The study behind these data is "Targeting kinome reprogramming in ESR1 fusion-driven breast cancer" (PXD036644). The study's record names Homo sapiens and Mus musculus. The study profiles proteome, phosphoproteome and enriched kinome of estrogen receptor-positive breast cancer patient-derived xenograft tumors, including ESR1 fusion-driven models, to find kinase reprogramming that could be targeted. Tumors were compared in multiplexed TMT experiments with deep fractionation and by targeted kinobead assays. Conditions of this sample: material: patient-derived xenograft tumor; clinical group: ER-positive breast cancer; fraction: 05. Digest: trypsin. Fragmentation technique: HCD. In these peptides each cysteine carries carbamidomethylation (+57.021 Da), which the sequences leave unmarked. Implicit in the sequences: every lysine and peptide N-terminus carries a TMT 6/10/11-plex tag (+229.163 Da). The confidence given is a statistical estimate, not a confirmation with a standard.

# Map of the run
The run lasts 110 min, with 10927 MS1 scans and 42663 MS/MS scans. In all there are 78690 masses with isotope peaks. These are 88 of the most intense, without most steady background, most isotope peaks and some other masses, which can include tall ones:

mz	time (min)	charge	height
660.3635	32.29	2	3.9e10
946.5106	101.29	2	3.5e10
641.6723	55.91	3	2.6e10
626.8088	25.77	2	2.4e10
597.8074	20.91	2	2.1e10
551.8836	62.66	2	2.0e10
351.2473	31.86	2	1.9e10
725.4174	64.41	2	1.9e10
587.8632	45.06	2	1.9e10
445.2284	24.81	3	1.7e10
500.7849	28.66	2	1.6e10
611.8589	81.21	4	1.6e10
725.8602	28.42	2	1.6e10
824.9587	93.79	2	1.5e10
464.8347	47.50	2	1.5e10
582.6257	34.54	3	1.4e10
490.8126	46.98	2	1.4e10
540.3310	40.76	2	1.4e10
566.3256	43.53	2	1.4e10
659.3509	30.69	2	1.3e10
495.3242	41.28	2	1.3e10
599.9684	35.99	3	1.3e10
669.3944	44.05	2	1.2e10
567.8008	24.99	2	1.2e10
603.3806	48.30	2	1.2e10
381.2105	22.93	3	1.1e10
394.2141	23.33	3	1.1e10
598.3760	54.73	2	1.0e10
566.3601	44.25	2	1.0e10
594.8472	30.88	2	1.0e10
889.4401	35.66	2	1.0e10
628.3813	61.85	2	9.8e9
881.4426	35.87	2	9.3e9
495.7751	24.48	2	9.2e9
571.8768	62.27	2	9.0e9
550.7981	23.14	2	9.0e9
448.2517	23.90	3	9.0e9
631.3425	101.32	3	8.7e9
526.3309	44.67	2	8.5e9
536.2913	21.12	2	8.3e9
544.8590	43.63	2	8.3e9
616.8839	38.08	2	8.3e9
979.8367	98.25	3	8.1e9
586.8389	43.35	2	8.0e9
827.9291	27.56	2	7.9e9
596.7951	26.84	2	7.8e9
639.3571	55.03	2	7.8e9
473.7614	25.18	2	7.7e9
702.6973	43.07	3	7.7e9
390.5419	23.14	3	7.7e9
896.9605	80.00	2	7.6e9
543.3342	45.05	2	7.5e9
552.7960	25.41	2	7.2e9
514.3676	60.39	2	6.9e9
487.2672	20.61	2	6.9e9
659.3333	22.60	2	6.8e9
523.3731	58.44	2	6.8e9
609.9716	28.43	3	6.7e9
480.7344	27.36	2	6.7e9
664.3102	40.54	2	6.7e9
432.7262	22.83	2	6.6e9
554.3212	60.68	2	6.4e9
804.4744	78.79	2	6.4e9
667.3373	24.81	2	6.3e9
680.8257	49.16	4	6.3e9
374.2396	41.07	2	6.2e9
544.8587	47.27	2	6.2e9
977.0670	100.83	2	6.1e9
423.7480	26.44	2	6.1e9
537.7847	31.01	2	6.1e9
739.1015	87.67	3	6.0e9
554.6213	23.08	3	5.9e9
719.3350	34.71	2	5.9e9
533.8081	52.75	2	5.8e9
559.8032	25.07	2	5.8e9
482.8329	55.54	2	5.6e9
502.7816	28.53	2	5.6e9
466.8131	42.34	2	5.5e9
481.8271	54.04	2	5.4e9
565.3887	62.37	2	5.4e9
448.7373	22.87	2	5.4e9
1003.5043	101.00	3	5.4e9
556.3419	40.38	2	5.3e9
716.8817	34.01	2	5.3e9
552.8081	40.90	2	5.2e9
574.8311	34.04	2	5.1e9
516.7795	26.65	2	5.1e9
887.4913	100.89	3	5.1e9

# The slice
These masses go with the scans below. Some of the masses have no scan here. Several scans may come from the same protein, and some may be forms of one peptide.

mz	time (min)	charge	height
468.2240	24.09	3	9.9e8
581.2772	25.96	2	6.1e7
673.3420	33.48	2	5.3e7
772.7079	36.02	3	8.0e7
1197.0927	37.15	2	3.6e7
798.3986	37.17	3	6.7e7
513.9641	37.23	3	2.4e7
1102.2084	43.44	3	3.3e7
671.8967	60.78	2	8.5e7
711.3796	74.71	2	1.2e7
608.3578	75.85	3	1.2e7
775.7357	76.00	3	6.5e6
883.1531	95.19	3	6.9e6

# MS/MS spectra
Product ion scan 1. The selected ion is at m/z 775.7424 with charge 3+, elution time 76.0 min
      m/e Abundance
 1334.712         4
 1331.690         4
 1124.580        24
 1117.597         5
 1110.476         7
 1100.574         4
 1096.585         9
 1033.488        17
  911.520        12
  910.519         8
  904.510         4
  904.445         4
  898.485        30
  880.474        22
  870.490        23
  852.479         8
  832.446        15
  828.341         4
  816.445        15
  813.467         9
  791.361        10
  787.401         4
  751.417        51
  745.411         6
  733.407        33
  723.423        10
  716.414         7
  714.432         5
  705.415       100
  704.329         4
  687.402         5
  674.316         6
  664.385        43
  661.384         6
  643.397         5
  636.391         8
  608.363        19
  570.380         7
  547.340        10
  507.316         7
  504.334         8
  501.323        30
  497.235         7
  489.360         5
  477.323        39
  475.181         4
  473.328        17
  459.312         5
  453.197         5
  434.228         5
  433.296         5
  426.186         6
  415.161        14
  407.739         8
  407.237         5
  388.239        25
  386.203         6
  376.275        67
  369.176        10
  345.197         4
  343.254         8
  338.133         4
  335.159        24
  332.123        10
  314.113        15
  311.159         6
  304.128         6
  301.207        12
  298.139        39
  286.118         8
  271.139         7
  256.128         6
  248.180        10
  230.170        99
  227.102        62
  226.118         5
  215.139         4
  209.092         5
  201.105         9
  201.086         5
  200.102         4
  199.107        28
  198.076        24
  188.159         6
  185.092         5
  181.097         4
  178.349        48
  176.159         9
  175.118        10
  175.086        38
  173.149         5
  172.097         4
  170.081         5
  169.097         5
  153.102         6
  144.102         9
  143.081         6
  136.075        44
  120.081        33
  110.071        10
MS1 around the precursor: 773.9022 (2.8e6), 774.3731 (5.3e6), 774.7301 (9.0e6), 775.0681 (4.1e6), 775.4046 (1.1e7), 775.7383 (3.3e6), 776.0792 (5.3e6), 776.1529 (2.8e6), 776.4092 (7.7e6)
Matched peaks: 376.275: y1 | 477.323: y2 | 608.363: y3 | 705.415: y4 | 904.510: y6 | 301.207: b1 | 388.239: b2 | 501.323: b3 | 664.385: b4 | 751.417: b5 | 898.485: b6 | 1124.580: b8 | 459.312: y2-18 | 687.402: y4-18 | 816.445: y5-17 | 904.445: y14-17(2+) | 733.407: b5-18 | 880.474: b6-18 | 473.328: a3 | 636.391: a4 | 723.423: a5 | 870.490: a6 | 1096.585: a8 | 143.081: int(AA) | 199.107: int(PE-28) | 200.102: int(AQ) | 201.086: int(EA) | 209.092: int(PE-18) | 226.118: int(QP) | 227.102: int(PE) | 271.139: int(AAQ) | 298.139: int(PEA) | 369.176: int(PEAA) | 453.197: int(PEPE) | 497.235: int(PEAAQ) | 120.081: immonium F | 136.075: immonium Y | 230.170: cleaved tag
Sequence: ASLYSFPEPEAAQPMTK
ID confidence: very strong
From: Melanoma antigen preferentially expressed in tumors (PRAME, P78395)

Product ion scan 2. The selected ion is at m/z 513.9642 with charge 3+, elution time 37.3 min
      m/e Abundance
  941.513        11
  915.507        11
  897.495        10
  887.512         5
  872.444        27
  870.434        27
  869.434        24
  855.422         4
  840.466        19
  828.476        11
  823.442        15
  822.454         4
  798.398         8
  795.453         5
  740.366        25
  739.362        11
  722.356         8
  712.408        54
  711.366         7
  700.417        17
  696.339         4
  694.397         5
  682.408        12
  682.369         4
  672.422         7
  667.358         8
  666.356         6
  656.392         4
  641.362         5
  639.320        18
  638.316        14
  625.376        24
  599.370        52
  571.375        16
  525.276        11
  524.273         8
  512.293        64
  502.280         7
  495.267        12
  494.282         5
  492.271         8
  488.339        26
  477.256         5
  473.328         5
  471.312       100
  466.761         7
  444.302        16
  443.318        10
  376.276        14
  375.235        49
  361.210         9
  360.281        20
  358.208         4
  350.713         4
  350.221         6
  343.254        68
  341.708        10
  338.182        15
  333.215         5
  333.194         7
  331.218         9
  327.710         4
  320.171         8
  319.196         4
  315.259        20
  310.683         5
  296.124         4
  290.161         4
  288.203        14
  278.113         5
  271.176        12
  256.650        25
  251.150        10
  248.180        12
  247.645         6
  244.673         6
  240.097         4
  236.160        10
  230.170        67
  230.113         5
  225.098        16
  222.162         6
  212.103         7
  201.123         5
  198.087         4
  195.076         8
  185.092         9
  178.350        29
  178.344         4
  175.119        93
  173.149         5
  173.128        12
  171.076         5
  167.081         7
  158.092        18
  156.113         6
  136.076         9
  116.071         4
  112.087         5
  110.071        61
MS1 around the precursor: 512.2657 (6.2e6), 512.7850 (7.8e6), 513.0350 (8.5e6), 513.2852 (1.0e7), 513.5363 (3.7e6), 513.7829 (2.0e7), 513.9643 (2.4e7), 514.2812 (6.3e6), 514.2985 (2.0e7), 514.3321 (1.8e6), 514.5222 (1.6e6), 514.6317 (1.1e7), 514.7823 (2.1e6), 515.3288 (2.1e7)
Matched peaks: 175.119: y1 | 288.203: y2 | 375.235: y3 | 512.293: y4 | 256.650: y4(2+) | 625.376: y5 | 712.408: y6 | 840.466: y7 | 941.513: y8 | 343.254: b1 | 471.312: b2 | 599.370: b3 | 700.417: b4 | 828.476: b5 | 915.507: b6 | 158.092: y1-17 | 271.176: y2-17 | 358.208: y3-17 | 494.282: y4-18 | 495.267: y4-17 | 247.645: y4-18(2+) | 694.397: y6-18 | 822.454: y7-18 | 823.442: y7-17 | 682.408: b4-18 | 897.495: b6-18 | 315.259: a1 | 443.318: a2 | 571.375: a3 | 672.422: a4 | 887.512: a6 | 173.128: int(SL-28) | 201.123: int(SL) | 212.103: int(QT-18) | 225.098: int(HS) | 230.113: int(QT) | 251.150: int(LH) | 320.171: int(SLH-18) | 338.182: int(SLH) | 110.071: immonium H | 112.087: immonium R-17 | 230.170: cleaved tag
Sequence: LQQTQSLHSLR
ID confidence: very strong
From: DNA fragmentation factor subunit alpha (DFFA, O00273)

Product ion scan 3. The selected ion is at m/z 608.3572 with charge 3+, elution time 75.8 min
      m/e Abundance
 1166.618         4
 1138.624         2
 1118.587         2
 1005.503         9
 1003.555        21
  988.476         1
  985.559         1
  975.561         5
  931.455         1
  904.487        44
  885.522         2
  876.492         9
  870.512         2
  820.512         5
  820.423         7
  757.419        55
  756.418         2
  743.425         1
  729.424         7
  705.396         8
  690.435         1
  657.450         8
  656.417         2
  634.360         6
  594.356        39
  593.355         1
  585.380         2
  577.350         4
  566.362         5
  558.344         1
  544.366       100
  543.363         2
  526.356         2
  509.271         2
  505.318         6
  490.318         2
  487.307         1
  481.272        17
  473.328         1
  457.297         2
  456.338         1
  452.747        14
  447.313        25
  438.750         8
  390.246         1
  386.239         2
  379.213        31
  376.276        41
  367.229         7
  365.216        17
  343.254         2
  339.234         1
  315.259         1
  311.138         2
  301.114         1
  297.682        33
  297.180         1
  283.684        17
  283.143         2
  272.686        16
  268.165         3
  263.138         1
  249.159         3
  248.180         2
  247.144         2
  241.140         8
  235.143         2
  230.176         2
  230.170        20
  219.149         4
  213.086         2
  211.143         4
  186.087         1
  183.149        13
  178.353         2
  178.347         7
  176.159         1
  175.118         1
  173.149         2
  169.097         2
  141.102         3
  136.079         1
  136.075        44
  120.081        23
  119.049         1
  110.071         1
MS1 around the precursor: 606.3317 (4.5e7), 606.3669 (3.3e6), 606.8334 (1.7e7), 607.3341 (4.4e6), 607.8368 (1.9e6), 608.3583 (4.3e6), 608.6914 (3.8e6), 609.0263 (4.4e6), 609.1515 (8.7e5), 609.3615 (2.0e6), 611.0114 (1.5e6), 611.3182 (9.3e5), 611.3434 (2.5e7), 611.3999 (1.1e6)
Matched peaks: 376.276: y1 | 447.313: y2 | 544.366: y3 | 272.686: y3(2+) | 657.450: y4 | 820.512: y5 | 367.229: b1 | 481.272: b2 | 241.140: b2(2+) | 594.356: b3 | 297.682: b3(2+) | 757.419: b4 | 379.213: b4(2+) | 904.487: b5 | 452.747: b5(2+) | 1003.555: b6 | 1166.618: b7 | 526.356: y3-18 | 339.234: a1 | 566.362: a3 | 729.424: a4 | 876.492: a5 | 975.561: a6 | 1138.624: a7 | 141.102: int(PA-28) | 169.097: int(PA) | 183.149: int(LP-28) | 211.143: int(LP) | 219.149: int(FV-28) | 235.143: int(VY-28) | 247.144: int(FV) | 263.138: int(VY) | 283.143: int(YF-28) | 311.138: int(YF) | 110.071: immonium H | 120.081: immonium F | 136.075: immonium Y | 230.170: cleaved tag
Sequence: HNLYFVYLPAK
ID confidence: very strong
From: Mechanosensitive cation channel TMEM63A (TMEM63A, O94886)

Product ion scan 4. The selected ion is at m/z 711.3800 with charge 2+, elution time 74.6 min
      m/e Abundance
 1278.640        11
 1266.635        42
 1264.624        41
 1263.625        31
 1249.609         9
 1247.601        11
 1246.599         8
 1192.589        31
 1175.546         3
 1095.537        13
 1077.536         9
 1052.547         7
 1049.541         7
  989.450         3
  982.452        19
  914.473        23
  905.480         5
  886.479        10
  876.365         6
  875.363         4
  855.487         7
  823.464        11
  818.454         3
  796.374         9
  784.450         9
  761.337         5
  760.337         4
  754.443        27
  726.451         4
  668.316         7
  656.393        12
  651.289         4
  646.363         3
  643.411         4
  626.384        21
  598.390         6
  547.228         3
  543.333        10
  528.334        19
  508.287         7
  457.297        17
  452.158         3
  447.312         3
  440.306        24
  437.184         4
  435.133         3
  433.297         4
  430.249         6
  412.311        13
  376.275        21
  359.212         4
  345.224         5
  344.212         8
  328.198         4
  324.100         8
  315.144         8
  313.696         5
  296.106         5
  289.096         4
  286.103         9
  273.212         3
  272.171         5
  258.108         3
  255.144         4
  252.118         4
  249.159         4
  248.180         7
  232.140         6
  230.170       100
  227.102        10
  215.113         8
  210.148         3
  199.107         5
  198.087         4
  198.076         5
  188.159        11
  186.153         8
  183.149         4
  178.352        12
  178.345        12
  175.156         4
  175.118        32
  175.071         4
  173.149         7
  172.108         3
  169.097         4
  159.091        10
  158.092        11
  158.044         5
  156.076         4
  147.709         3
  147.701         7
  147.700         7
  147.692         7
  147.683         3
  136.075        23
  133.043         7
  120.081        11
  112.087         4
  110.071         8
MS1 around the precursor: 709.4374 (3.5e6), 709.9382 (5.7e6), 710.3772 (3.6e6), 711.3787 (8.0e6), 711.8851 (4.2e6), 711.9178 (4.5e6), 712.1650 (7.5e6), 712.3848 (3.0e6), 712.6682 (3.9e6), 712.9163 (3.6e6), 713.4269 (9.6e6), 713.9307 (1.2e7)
Matched peaks: 175.118: y1 | 232.140: y2 | 345.224: y3 | 508.287: y4 | 668.316: y5 | 796.374: y6 | 982.452: y7 | 1095.537: y8 | 440.306: b2 | 626.384: b3 | 754.443: b4 | 914.473: b5 | 1077.536: b6 | 158.092: y1-17 | 215.113: y2-17 | 328.198: y3-17 | 651.289: y5-17 | 412.311: a2 | 598.390: a3 | 726.451: a4 | 886.479: a5 | 1049.541: a6 | 437.184: int(CYL) | 452.158: int(QCY) | 112.087: immonium R-17 | 133.043: immonium C(cam) | 136.075: immonium Y | 159.091: immonium W | 230.170: cleaved tag
Sequence: PLWQCYLGR
ID confidence: very strong
From: Sister chromatid cohesion protein PDS5 homolog B (PDS5B, Q9NTI5)

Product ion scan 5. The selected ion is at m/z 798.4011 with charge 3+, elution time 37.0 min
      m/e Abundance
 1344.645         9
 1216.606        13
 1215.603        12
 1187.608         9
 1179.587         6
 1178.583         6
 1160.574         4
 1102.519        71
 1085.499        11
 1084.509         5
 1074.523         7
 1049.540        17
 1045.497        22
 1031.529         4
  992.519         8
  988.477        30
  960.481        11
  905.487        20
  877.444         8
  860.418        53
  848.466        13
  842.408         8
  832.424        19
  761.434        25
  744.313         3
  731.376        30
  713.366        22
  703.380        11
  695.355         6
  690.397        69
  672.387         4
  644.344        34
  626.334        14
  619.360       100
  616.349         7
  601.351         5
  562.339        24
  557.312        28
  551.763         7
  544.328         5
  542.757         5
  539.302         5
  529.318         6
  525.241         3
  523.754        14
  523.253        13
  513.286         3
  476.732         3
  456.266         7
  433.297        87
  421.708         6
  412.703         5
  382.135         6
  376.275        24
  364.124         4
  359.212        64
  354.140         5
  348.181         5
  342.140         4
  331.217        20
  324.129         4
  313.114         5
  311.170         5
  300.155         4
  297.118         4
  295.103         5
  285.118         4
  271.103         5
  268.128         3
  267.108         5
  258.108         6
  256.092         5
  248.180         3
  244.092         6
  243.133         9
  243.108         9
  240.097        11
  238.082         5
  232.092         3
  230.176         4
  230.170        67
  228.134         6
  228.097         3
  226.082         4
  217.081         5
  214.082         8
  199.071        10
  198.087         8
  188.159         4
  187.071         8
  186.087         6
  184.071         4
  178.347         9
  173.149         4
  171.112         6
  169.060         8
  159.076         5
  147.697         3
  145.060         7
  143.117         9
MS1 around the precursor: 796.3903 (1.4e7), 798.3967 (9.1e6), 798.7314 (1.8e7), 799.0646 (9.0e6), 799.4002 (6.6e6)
Matched peaks: 376.275: y1 | 433.297: y2 | 562.339: y3 | 619.360: y4 | 690.397: y5 | 761.434: y6 | 848.466: y7 | 905.487: y8 | 992.519: y9 | 1049.540: y10 | 1178.583: y11 | 359.212: b1 | 456.266: b2 | 557.312: b3 | 644.344: b4 | 731.376: b5 | 860.418: b6 | 988.477: b7 | 1045.497: b8 | 1102.519: b9 | 1215.603: b10 | 1344.645: b11 | 544.328: y3-18 | 601.351: y4-18 | 672.387: y5-18 | 1031.529: y10-18 | 1160.574: y11-18 | 539.302: b3-18 | 626.334: b4-18 | 713.366: b5-18 | 842.408: b6-18 | 1084.509: b9-18 | 1085.499: b9-17 | 331.217: a1 | 529.318: a3 | 616.349: a4 | 703.380: a5 | 832.424: a6 | 960.481: a7 | 1074.523: a9 | 1187.608: a10 | 143.117: int(GL-28) | 145.060: int(GS) | 159.076: int(SA) | 169.060: int(EG-18) | 171.112: int(GL) | 186.087: int(QG) | 187.071: int(EG) | 199.071: int(SE-18) | 214.082: int(SGS-18) | 217.081: int(SE) | 226.082: int(GEG-18) | 228.134: int(GGL) | 232.092: int(SGS) | 240.097: int(EQ-18) | 243.108: int(QGG) | 243.133: int(LE) | 244.092: int(GEG) | 258.108: int(EQ) | 300.155: int(GLE) | 230.170: cleaved tag | 1179.587: y11 M+1 | 1216.606: b10 M+1
Sequence: EPTSSEQGGLEGSGSAAGEGK
ID confidence: very strong
From: UBX domain-containing protein 1 (UBXN1, Q04323)

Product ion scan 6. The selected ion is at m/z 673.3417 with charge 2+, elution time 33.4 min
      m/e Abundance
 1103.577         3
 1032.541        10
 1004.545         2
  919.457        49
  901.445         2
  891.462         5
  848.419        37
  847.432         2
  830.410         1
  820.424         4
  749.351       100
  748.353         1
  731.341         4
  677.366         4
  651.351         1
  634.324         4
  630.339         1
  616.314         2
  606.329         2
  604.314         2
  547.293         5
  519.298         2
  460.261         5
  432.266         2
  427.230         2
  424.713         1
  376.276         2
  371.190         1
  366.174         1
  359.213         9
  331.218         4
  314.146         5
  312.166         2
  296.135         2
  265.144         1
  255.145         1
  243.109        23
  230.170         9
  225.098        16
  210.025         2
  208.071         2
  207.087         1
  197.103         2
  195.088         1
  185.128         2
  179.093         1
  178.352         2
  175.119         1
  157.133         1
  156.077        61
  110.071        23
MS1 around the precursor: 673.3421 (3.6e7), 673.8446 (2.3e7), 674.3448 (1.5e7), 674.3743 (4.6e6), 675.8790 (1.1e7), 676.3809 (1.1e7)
Matched peaks: 156.077: y1 | 243.109: y2 | 314.146: y3 | 427.230: y4 | 359.213: b1 | 460.261: b2 | 547.293: b3 | 634.324: b4 | 749.351: b5 | 848.419: b6 | 919.457: b7 | 1032.541: b8 | 1103.577: b9 | 225.098: y2-18 | 296.135: y3-18 | 616.314: b4-18 | 731.341: b5-18 | 830.410: b6-18 | 901.445: b7-18 | 331.218: a1 | 432.266: a2 | 519.298: a3 | 606.329: a4 | 820.424: a6 | 891.462: a7 | 1004.545: a8 | 157.133: int(AL-28) | 185.128: int(AL) | 110.071: immonium H | 230.170: cleaved tag
Sequence: ETSSDVALASH
ID confidence: very strong
From: DNA fragmentation factor subunit alpha (DFFA, O00273)

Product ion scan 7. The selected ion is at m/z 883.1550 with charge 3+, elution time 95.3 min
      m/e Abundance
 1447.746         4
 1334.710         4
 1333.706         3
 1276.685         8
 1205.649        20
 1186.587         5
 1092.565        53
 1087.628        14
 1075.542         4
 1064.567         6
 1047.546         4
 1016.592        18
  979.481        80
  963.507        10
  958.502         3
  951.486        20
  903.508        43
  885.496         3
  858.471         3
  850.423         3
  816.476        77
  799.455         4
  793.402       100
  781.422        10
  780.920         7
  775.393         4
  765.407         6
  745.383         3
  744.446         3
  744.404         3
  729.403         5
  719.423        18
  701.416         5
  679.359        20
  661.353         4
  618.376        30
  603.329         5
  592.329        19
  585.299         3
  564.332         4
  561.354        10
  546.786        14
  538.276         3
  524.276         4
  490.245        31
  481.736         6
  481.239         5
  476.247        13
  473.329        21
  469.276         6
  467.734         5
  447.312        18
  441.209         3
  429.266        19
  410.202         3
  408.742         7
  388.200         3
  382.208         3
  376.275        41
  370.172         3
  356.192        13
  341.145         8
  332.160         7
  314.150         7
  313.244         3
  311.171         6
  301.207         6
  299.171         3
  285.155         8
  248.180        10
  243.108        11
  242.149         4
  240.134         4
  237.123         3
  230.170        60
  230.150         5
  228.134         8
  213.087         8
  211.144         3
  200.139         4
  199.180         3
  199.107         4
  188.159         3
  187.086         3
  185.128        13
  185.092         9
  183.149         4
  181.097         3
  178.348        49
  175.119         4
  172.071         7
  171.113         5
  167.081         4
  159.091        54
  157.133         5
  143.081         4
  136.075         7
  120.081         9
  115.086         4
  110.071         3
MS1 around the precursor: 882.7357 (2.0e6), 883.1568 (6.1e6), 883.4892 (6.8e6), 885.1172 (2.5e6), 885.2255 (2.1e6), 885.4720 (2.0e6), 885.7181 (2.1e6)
Matched peaks: 376.275: y1 | 447.312: y2 | 561.354: y3 | 618.376: y4 | 719.423: y5 | 816.476: y6 | 408.742: y6(2+) | 903.508: y7 | 1016.592: y8 | 1087.628: y9 | 301.207: b1 | 429.266: b2 | 592.329: b3 | 679.359: b4 | 793.402: b5 | 979.481: b6 | 1092.565: b7 | 1205.649: b8 | 1276.685: b9 | 1333.706: b10 | 1447.746: b11 | 701.416: y5-18 | 799.455: y6-17 | 885.496: y7-18 | 661.353: b4-18 | 775.393: b5-18 | 1075.542: b7-17 | 564.332: a3 | 765.407: a5 | 951.486: a6 | 1064.567: a7 | 157.133: int(LA-28) | 167.081: int(SP-18) | 171.113: int(PT-28) | 172.071: int(GN) | 181.097: int(PT-18) | 185.092: int(SP) | 185.128: int(LA) | 199.107: int(PT) | 200.139: int(NL-28) | 228.134: int(NL) | 242.149: int(LAG) | 243.108: int(AGN) | 285.155: int(GNL) | 299.171: int(NLA) | 356.192: int(LAGN) | 370.172: int(PTGN) | 441.209: int(PTGNA) | 136.075: immonium Y | 159.091: immonium W | 230.170: cleaved tag | 1334.710: b10 M+1
Sequence: AQYSNWLLAGNLALSPTGNAK
ID confidence: very strong
From: Pogo transposable element with KRAB domain (POGK, Q9P215)

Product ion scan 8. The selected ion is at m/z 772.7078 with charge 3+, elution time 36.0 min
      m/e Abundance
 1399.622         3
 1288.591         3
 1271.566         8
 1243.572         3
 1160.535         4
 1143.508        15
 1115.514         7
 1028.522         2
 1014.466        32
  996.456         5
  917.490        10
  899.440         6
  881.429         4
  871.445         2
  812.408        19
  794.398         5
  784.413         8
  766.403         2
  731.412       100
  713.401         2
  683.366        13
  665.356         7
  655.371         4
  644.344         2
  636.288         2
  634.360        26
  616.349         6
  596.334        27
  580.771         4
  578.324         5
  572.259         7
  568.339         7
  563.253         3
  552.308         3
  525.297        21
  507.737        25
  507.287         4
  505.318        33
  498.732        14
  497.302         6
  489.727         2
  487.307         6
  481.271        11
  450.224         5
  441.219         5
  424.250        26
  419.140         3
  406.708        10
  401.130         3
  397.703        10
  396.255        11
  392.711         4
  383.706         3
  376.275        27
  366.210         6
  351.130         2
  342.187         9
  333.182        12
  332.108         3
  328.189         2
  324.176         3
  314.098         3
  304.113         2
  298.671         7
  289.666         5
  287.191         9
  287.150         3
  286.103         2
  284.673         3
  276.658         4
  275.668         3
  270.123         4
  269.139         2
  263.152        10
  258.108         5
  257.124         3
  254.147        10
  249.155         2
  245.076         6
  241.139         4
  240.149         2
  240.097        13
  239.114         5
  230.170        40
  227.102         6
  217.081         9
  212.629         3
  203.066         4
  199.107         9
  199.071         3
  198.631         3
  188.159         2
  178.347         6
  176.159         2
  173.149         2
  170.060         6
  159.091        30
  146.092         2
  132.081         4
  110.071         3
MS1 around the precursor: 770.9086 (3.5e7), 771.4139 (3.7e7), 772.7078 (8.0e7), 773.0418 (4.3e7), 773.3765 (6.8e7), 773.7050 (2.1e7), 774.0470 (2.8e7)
Matched peaks: 376.275: y1 | 505.318: y2 | 634.360: y3 | 731.412: y4 | 366.210: y4(2+) | 917.490: y5 | 287.191: b1 | 424.250: b2 | 212.629: b2(2+) | 525.297: b3 | 263.152: b3(2+) | 596.334: b4 | 298.671: b4(2+) | 683.366: b5 | 342.187: b5(2+) | 812.408: b6 | 406.708: b6(2+) | 899.440: b7 | 450.224: b7(2+) | 1014.466: b8 | 507.737: b8(2+) | 1143.508: b9 | 572.259: b9(2+) | 1271.566: b10 | 636.288: b10(2+) | 1399.622: b11 | 487.307: y2-18 | 616.349: y3-18 | 713.401: y4-18 | 1028.522: y6-17 | 507.287: b3-18 | 254.147: b3-18(2+) | 578.324: b4-18 | 289.666: b4-18(2+) | 665.356: b5-18 | 333.182: b5-18(2+) | 794.398: b6-18 | 397.703: b6-18(2+) | 881.429: b7-18 | 441.219: b7-18(2+) | 996.456: b8-18 | 498.732: b8-18(2+) | 563.253: b9-18(2+) | 396.255: a2 | 497.302: a3 | 568.339: a4 | 655.371: a5 | 784.413: a6 | 871.445: a7 | 1115.514: a9 | 1243.572: a10 | 199.071: int(SE-18) | 199.107: int(PE-28) | 203.066: int(SD) | 217.081: int(SE) | 227.102: int(PE) | 239.114: int(HT) | 240.097: int(EQ-18) | 245.076: int(DE) | 257.124: int(QQ) | 258.108: int(EQ) | 286.103: int(SES-18) | 304.113: int(SES) | 314.098: int(ESD-18) | 332.108: int(ESD) | 419.140: int(SESD) | 110.071: immonium H | 159.091: immonium W | 230.170: cleaved tag
Sequence: GHTASESDEQQWPEEK
ID confidence: very strong
From: Sister chromatid cohesion protein PDS5 homolog B (PDS5B, Q9NTI5)

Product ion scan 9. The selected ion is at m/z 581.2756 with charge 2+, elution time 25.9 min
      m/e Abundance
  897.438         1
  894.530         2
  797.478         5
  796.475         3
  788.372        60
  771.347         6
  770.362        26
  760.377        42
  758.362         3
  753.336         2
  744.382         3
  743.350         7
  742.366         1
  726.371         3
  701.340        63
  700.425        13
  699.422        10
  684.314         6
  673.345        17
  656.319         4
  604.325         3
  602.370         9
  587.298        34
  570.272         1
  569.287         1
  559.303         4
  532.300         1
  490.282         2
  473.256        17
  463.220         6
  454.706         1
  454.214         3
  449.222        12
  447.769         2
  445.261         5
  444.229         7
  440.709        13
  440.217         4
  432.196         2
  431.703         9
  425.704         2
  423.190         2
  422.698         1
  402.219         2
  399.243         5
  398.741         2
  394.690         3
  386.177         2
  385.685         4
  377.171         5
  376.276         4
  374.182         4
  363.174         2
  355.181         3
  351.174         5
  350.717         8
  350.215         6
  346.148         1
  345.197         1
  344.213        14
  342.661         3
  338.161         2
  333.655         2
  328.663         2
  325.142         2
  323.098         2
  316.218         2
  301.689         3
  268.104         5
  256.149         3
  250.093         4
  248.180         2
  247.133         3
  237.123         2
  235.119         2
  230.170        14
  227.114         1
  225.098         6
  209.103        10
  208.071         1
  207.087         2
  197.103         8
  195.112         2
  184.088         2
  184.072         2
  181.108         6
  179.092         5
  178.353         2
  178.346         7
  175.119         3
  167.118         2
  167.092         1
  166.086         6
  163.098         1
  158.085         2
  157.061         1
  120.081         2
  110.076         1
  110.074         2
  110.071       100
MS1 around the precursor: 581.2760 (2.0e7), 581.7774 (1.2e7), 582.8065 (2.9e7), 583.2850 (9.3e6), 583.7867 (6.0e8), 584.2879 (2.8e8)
Matched peaks: 166.086: y1 | 237.123: y2 | 374.182: y3 | 344.213: b1 | 473.256: b2 | 587.298: b3 | 701.340: b4 | 788.372: b5 | 463.220: b6(2+) | 569.287: b3-18 | 570.272: b3-17 | 684.314: b4-17 | 770.362: b5-18 | 771.347: b5-17 | 454.214: b6-18(2+) | 454.706: b6-17(2+) | 316.218: a1 | 445.261: a2 | 559.303: a3 | 673.345: a4 | 760.377: a5 | 181.108: int(HA-28) | 197.103: int(SH-28) | 207.087: int(SH-18) | 209.103: int(HA) | 225.098: int(SH) | 110.071: immonium H | 120.081: immonium F | 230.170: cleaved tag
Sequence: NENNSHAF
ID confidence: very strong
From: Sister chromatid cohesion protein PDS5 homolog B (PDS5B, Q9NTI5) (or a close relative)

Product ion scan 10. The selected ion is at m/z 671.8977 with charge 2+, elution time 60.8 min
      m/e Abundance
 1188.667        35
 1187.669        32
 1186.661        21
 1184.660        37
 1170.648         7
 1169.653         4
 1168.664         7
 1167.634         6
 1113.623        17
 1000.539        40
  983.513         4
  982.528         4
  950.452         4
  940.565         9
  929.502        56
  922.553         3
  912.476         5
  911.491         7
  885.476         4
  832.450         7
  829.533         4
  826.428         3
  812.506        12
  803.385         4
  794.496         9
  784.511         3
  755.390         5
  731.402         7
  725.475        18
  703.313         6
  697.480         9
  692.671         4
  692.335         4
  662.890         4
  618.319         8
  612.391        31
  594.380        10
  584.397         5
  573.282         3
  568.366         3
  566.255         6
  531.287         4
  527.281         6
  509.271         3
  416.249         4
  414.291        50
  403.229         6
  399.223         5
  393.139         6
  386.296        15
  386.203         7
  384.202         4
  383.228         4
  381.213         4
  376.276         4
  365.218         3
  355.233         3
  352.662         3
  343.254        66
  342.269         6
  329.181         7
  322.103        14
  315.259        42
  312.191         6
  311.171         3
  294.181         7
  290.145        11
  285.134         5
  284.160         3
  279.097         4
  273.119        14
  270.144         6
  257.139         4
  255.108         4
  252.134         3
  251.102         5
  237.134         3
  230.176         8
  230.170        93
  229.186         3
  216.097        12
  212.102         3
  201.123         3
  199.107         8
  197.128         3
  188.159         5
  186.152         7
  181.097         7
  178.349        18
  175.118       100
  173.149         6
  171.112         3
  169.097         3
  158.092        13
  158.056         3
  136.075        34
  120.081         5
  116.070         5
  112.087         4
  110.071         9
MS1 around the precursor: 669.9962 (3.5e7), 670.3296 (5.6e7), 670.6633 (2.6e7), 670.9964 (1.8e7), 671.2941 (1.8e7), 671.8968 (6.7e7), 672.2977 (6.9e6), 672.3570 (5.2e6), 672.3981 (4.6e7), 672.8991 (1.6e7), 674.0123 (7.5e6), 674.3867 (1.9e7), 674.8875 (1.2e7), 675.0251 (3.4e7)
Matched peaks: 175.118: y1 | 290.145: y2 | 403.229: y3 | 531.287: y4 | 618.319: y5 | 731.402: y6 | 832.450: y7 | 929.502: y8 | 1000.539: y9 | 343.254: b1 | 414.291: b2 | 612.391: b4 | 725.475: b5 | 812.506: b6 | 940.565: b7 | 1168.664: b9 | 158.092: y1-17 | 273.119: y2-17 | 386.203: y3-17 | 911.491: y8-18 | 912.476: y8-17 | 982.528: y9-18 | 983.513: y9-17 | 594.380: b4-18 | 794.496: b6-18 | 922.553: b7-18 | 315.259: a1 | 386.296: a2 | 584.397: a4 | 697.480: a5 | 784.511: a6 | 662.890: prec-18(2+) | 169.097: int(AP) | 171.112: int(PT-28) | 181.097: int(PT-18) | 199.107: int(PT) | 201.123: int(LS) | 216.097: int(SQ) | 252.134: int(APT-18) | 270.144: int(APT) | 294.181: int(PTL-18) | 311.171: int(LSQ-18) | 312.191: int(PTL) | 329.181: int(LSQ) | 383.228: int(APTL) | 399.223: int(PTLS) | 527.281: int(PTLSQ) | 112.087: immonium R-17 | 230.170: cleaved tag
Sequence: LAPTLSQLDR
ID confidence: very strong
From: Activating signal cointegrator 1 complex subunit 2 (ASCC2, Q9H1I8)

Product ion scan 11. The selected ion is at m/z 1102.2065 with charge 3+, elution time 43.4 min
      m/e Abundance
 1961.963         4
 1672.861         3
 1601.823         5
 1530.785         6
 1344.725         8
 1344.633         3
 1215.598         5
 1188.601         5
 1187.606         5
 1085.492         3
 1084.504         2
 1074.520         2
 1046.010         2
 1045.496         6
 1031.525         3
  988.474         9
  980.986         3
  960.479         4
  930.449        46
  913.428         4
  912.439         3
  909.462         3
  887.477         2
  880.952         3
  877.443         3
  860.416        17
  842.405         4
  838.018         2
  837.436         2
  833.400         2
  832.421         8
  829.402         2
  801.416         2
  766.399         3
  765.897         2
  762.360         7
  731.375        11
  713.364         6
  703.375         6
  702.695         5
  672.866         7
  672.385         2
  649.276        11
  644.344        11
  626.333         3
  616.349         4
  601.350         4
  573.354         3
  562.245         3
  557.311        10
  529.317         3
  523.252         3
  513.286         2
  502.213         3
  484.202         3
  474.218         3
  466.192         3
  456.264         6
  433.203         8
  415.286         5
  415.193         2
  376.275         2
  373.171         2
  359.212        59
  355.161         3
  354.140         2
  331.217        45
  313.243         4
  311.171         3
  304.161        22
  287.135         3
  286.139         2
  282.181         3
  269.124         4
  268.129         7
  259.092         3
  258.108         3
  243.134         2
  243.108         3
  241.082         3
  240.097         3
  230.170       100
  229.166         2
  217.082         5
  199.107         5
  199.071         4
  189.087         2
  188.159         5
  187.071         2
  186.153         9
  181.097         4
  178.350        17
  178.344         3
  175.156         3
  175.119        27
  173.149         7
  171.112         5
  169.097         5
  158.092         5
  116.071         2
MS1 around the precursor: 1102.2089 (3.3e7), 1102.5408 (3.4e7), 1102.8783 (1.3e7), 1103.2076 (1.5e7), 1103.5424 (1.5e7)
Relative to scan 5, the neutral mass is about 911.42 Da heavier. Recurring here: that scan's b3, b4, b5, b6, b7, b8, b10 and b11. Moved by the same mass: that scan's y2 to 1344.725 (y10 here), y4 to 1530.785 (y12 here), y5 to 1601.823 (y13 here), y6 to 1672.861 (y14 here).
Matched peaks: 175.119: y1 | 304.161: y2 | 433.203: y3 | 562.245: y4 | 649.276: y5 | 762.360: y6 | 833.400: y7 | 930.449: y8 | 1344.725: y10 | 672.866: y10(2+) | 1530.785: y12 | 765.897: y12(2+) | 1601.823: y13 | 801.416: y13(2+) | 1672.861: y14 | 980.986: y18(2+) | 359.212: b1 | 456.264: b2 | 557.311: b3 | 644.344: b4 | 731.375: b5 | 860.416: b6 | 988.474: b7 | 1045.496: b8 | 1215.598: b10 | 1344.633: b11 | 158.092: y1-17 | 287.135: y2-17 | 415.193: y3-18 | 373.171: y6-17(2+) | 912.439: y8-18 | 913.428: y8-17 | 626.333: b4-18 | 713.364: b5-18 | 842.405: b6-18 | 1084.504: b9-18 | 1085.492: b9-17 | 331.217: a1 | 529.317: a3 | 616.349: a4 | 703.375: a5 | 832.421: a6 | 960.479: a7 | 1187.606: a10 | 169.097: int(PA) | 171.112: int(GL) | 181.097: int(PT-18) | 187.071: int(EG) | 189.087: int(TS) | 199.071: int(SE-18) | 199.107: int(PT) | 217.082: int(SE) | 240.097: int(EQ-18) | 241.082: int(EE-18) | 243.108: int(QGG) | 243.134: int(LE) | 258.108: int(EQ) | 259.092: int(EE) | 268.129: int(PTS-18) | 282.181: int(PAL) | 286.139: int(PTS) | 415.286: int(GK) | 502.213: int(PTSSE) | 601.350: int(GEGK) | 230.170: cleaved tag | 766.399: y12(2+) M+1 | 1188.601: a10 M+1
Sequence: EPTSSEQGGLEGSGSAAGEGKPALSEEER
ID confidence: very strong
From: UBX domain-containing protein 1 (UBXN1, Q04323)

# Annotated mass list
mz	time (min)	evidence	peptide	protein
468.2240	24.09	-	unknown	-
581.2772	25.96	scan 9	NENNSHAF	PDS5B (or a close relative)
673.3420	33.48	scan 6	ETSSDVALASH	DFFA
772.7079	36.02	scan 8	GHTASESDEQQWPEEK	PDS5B
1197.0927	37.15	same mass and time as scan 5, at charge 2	EPTSSEQGGLEGSGSAAGEGK	UBXN1
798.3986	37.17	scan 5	EPTSSEQGGLEGSGSAAGEGK	UBXN1
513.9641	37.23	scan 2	LQQTQSLHSLR	DFFA
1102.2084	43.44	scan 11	EPTSSEQGGLEGSGSAAGEGKPALSEEER	UBXN1
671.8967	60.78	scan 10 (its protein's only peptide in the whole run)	LAPTLSQLDR	ASCC2 (rests on one peptide)
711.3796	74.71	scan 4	PLWQCYLGR	PDS5B
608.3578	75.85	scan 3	HNLYFVYLPAK	TMEM63A
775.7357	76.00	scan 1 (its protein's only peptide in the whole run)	ASLYSFPEPEAAQPMTK	PRAME (rests on one peptide)
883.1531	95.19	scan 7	AQYSNWLLAGNLALSPTGNAK	POGK

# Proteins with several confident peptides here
- Scans 2 and 6: 2 peptides of DNA fragmentation factor subunit alpha (DFFA, O00273). These scans cover residues 230-240 and 297-307 of its 331 residues.
- Scans 4, 8 and 9: 3 peptides of Sister chromatid cohesion protein PDS5 homolog B (PDS5B, Q9NTI5). These scans cover residues 313-321, 1032-1039 and 1253-1268 of its 1447 residues. 1 of the peptides could also come from a close relative.
- Scans 5 and 11: 2 peptides of UBX domain-containing protein 1 (UBXN1, Q04323). These scans cover residues 63-91 of its 297 residues.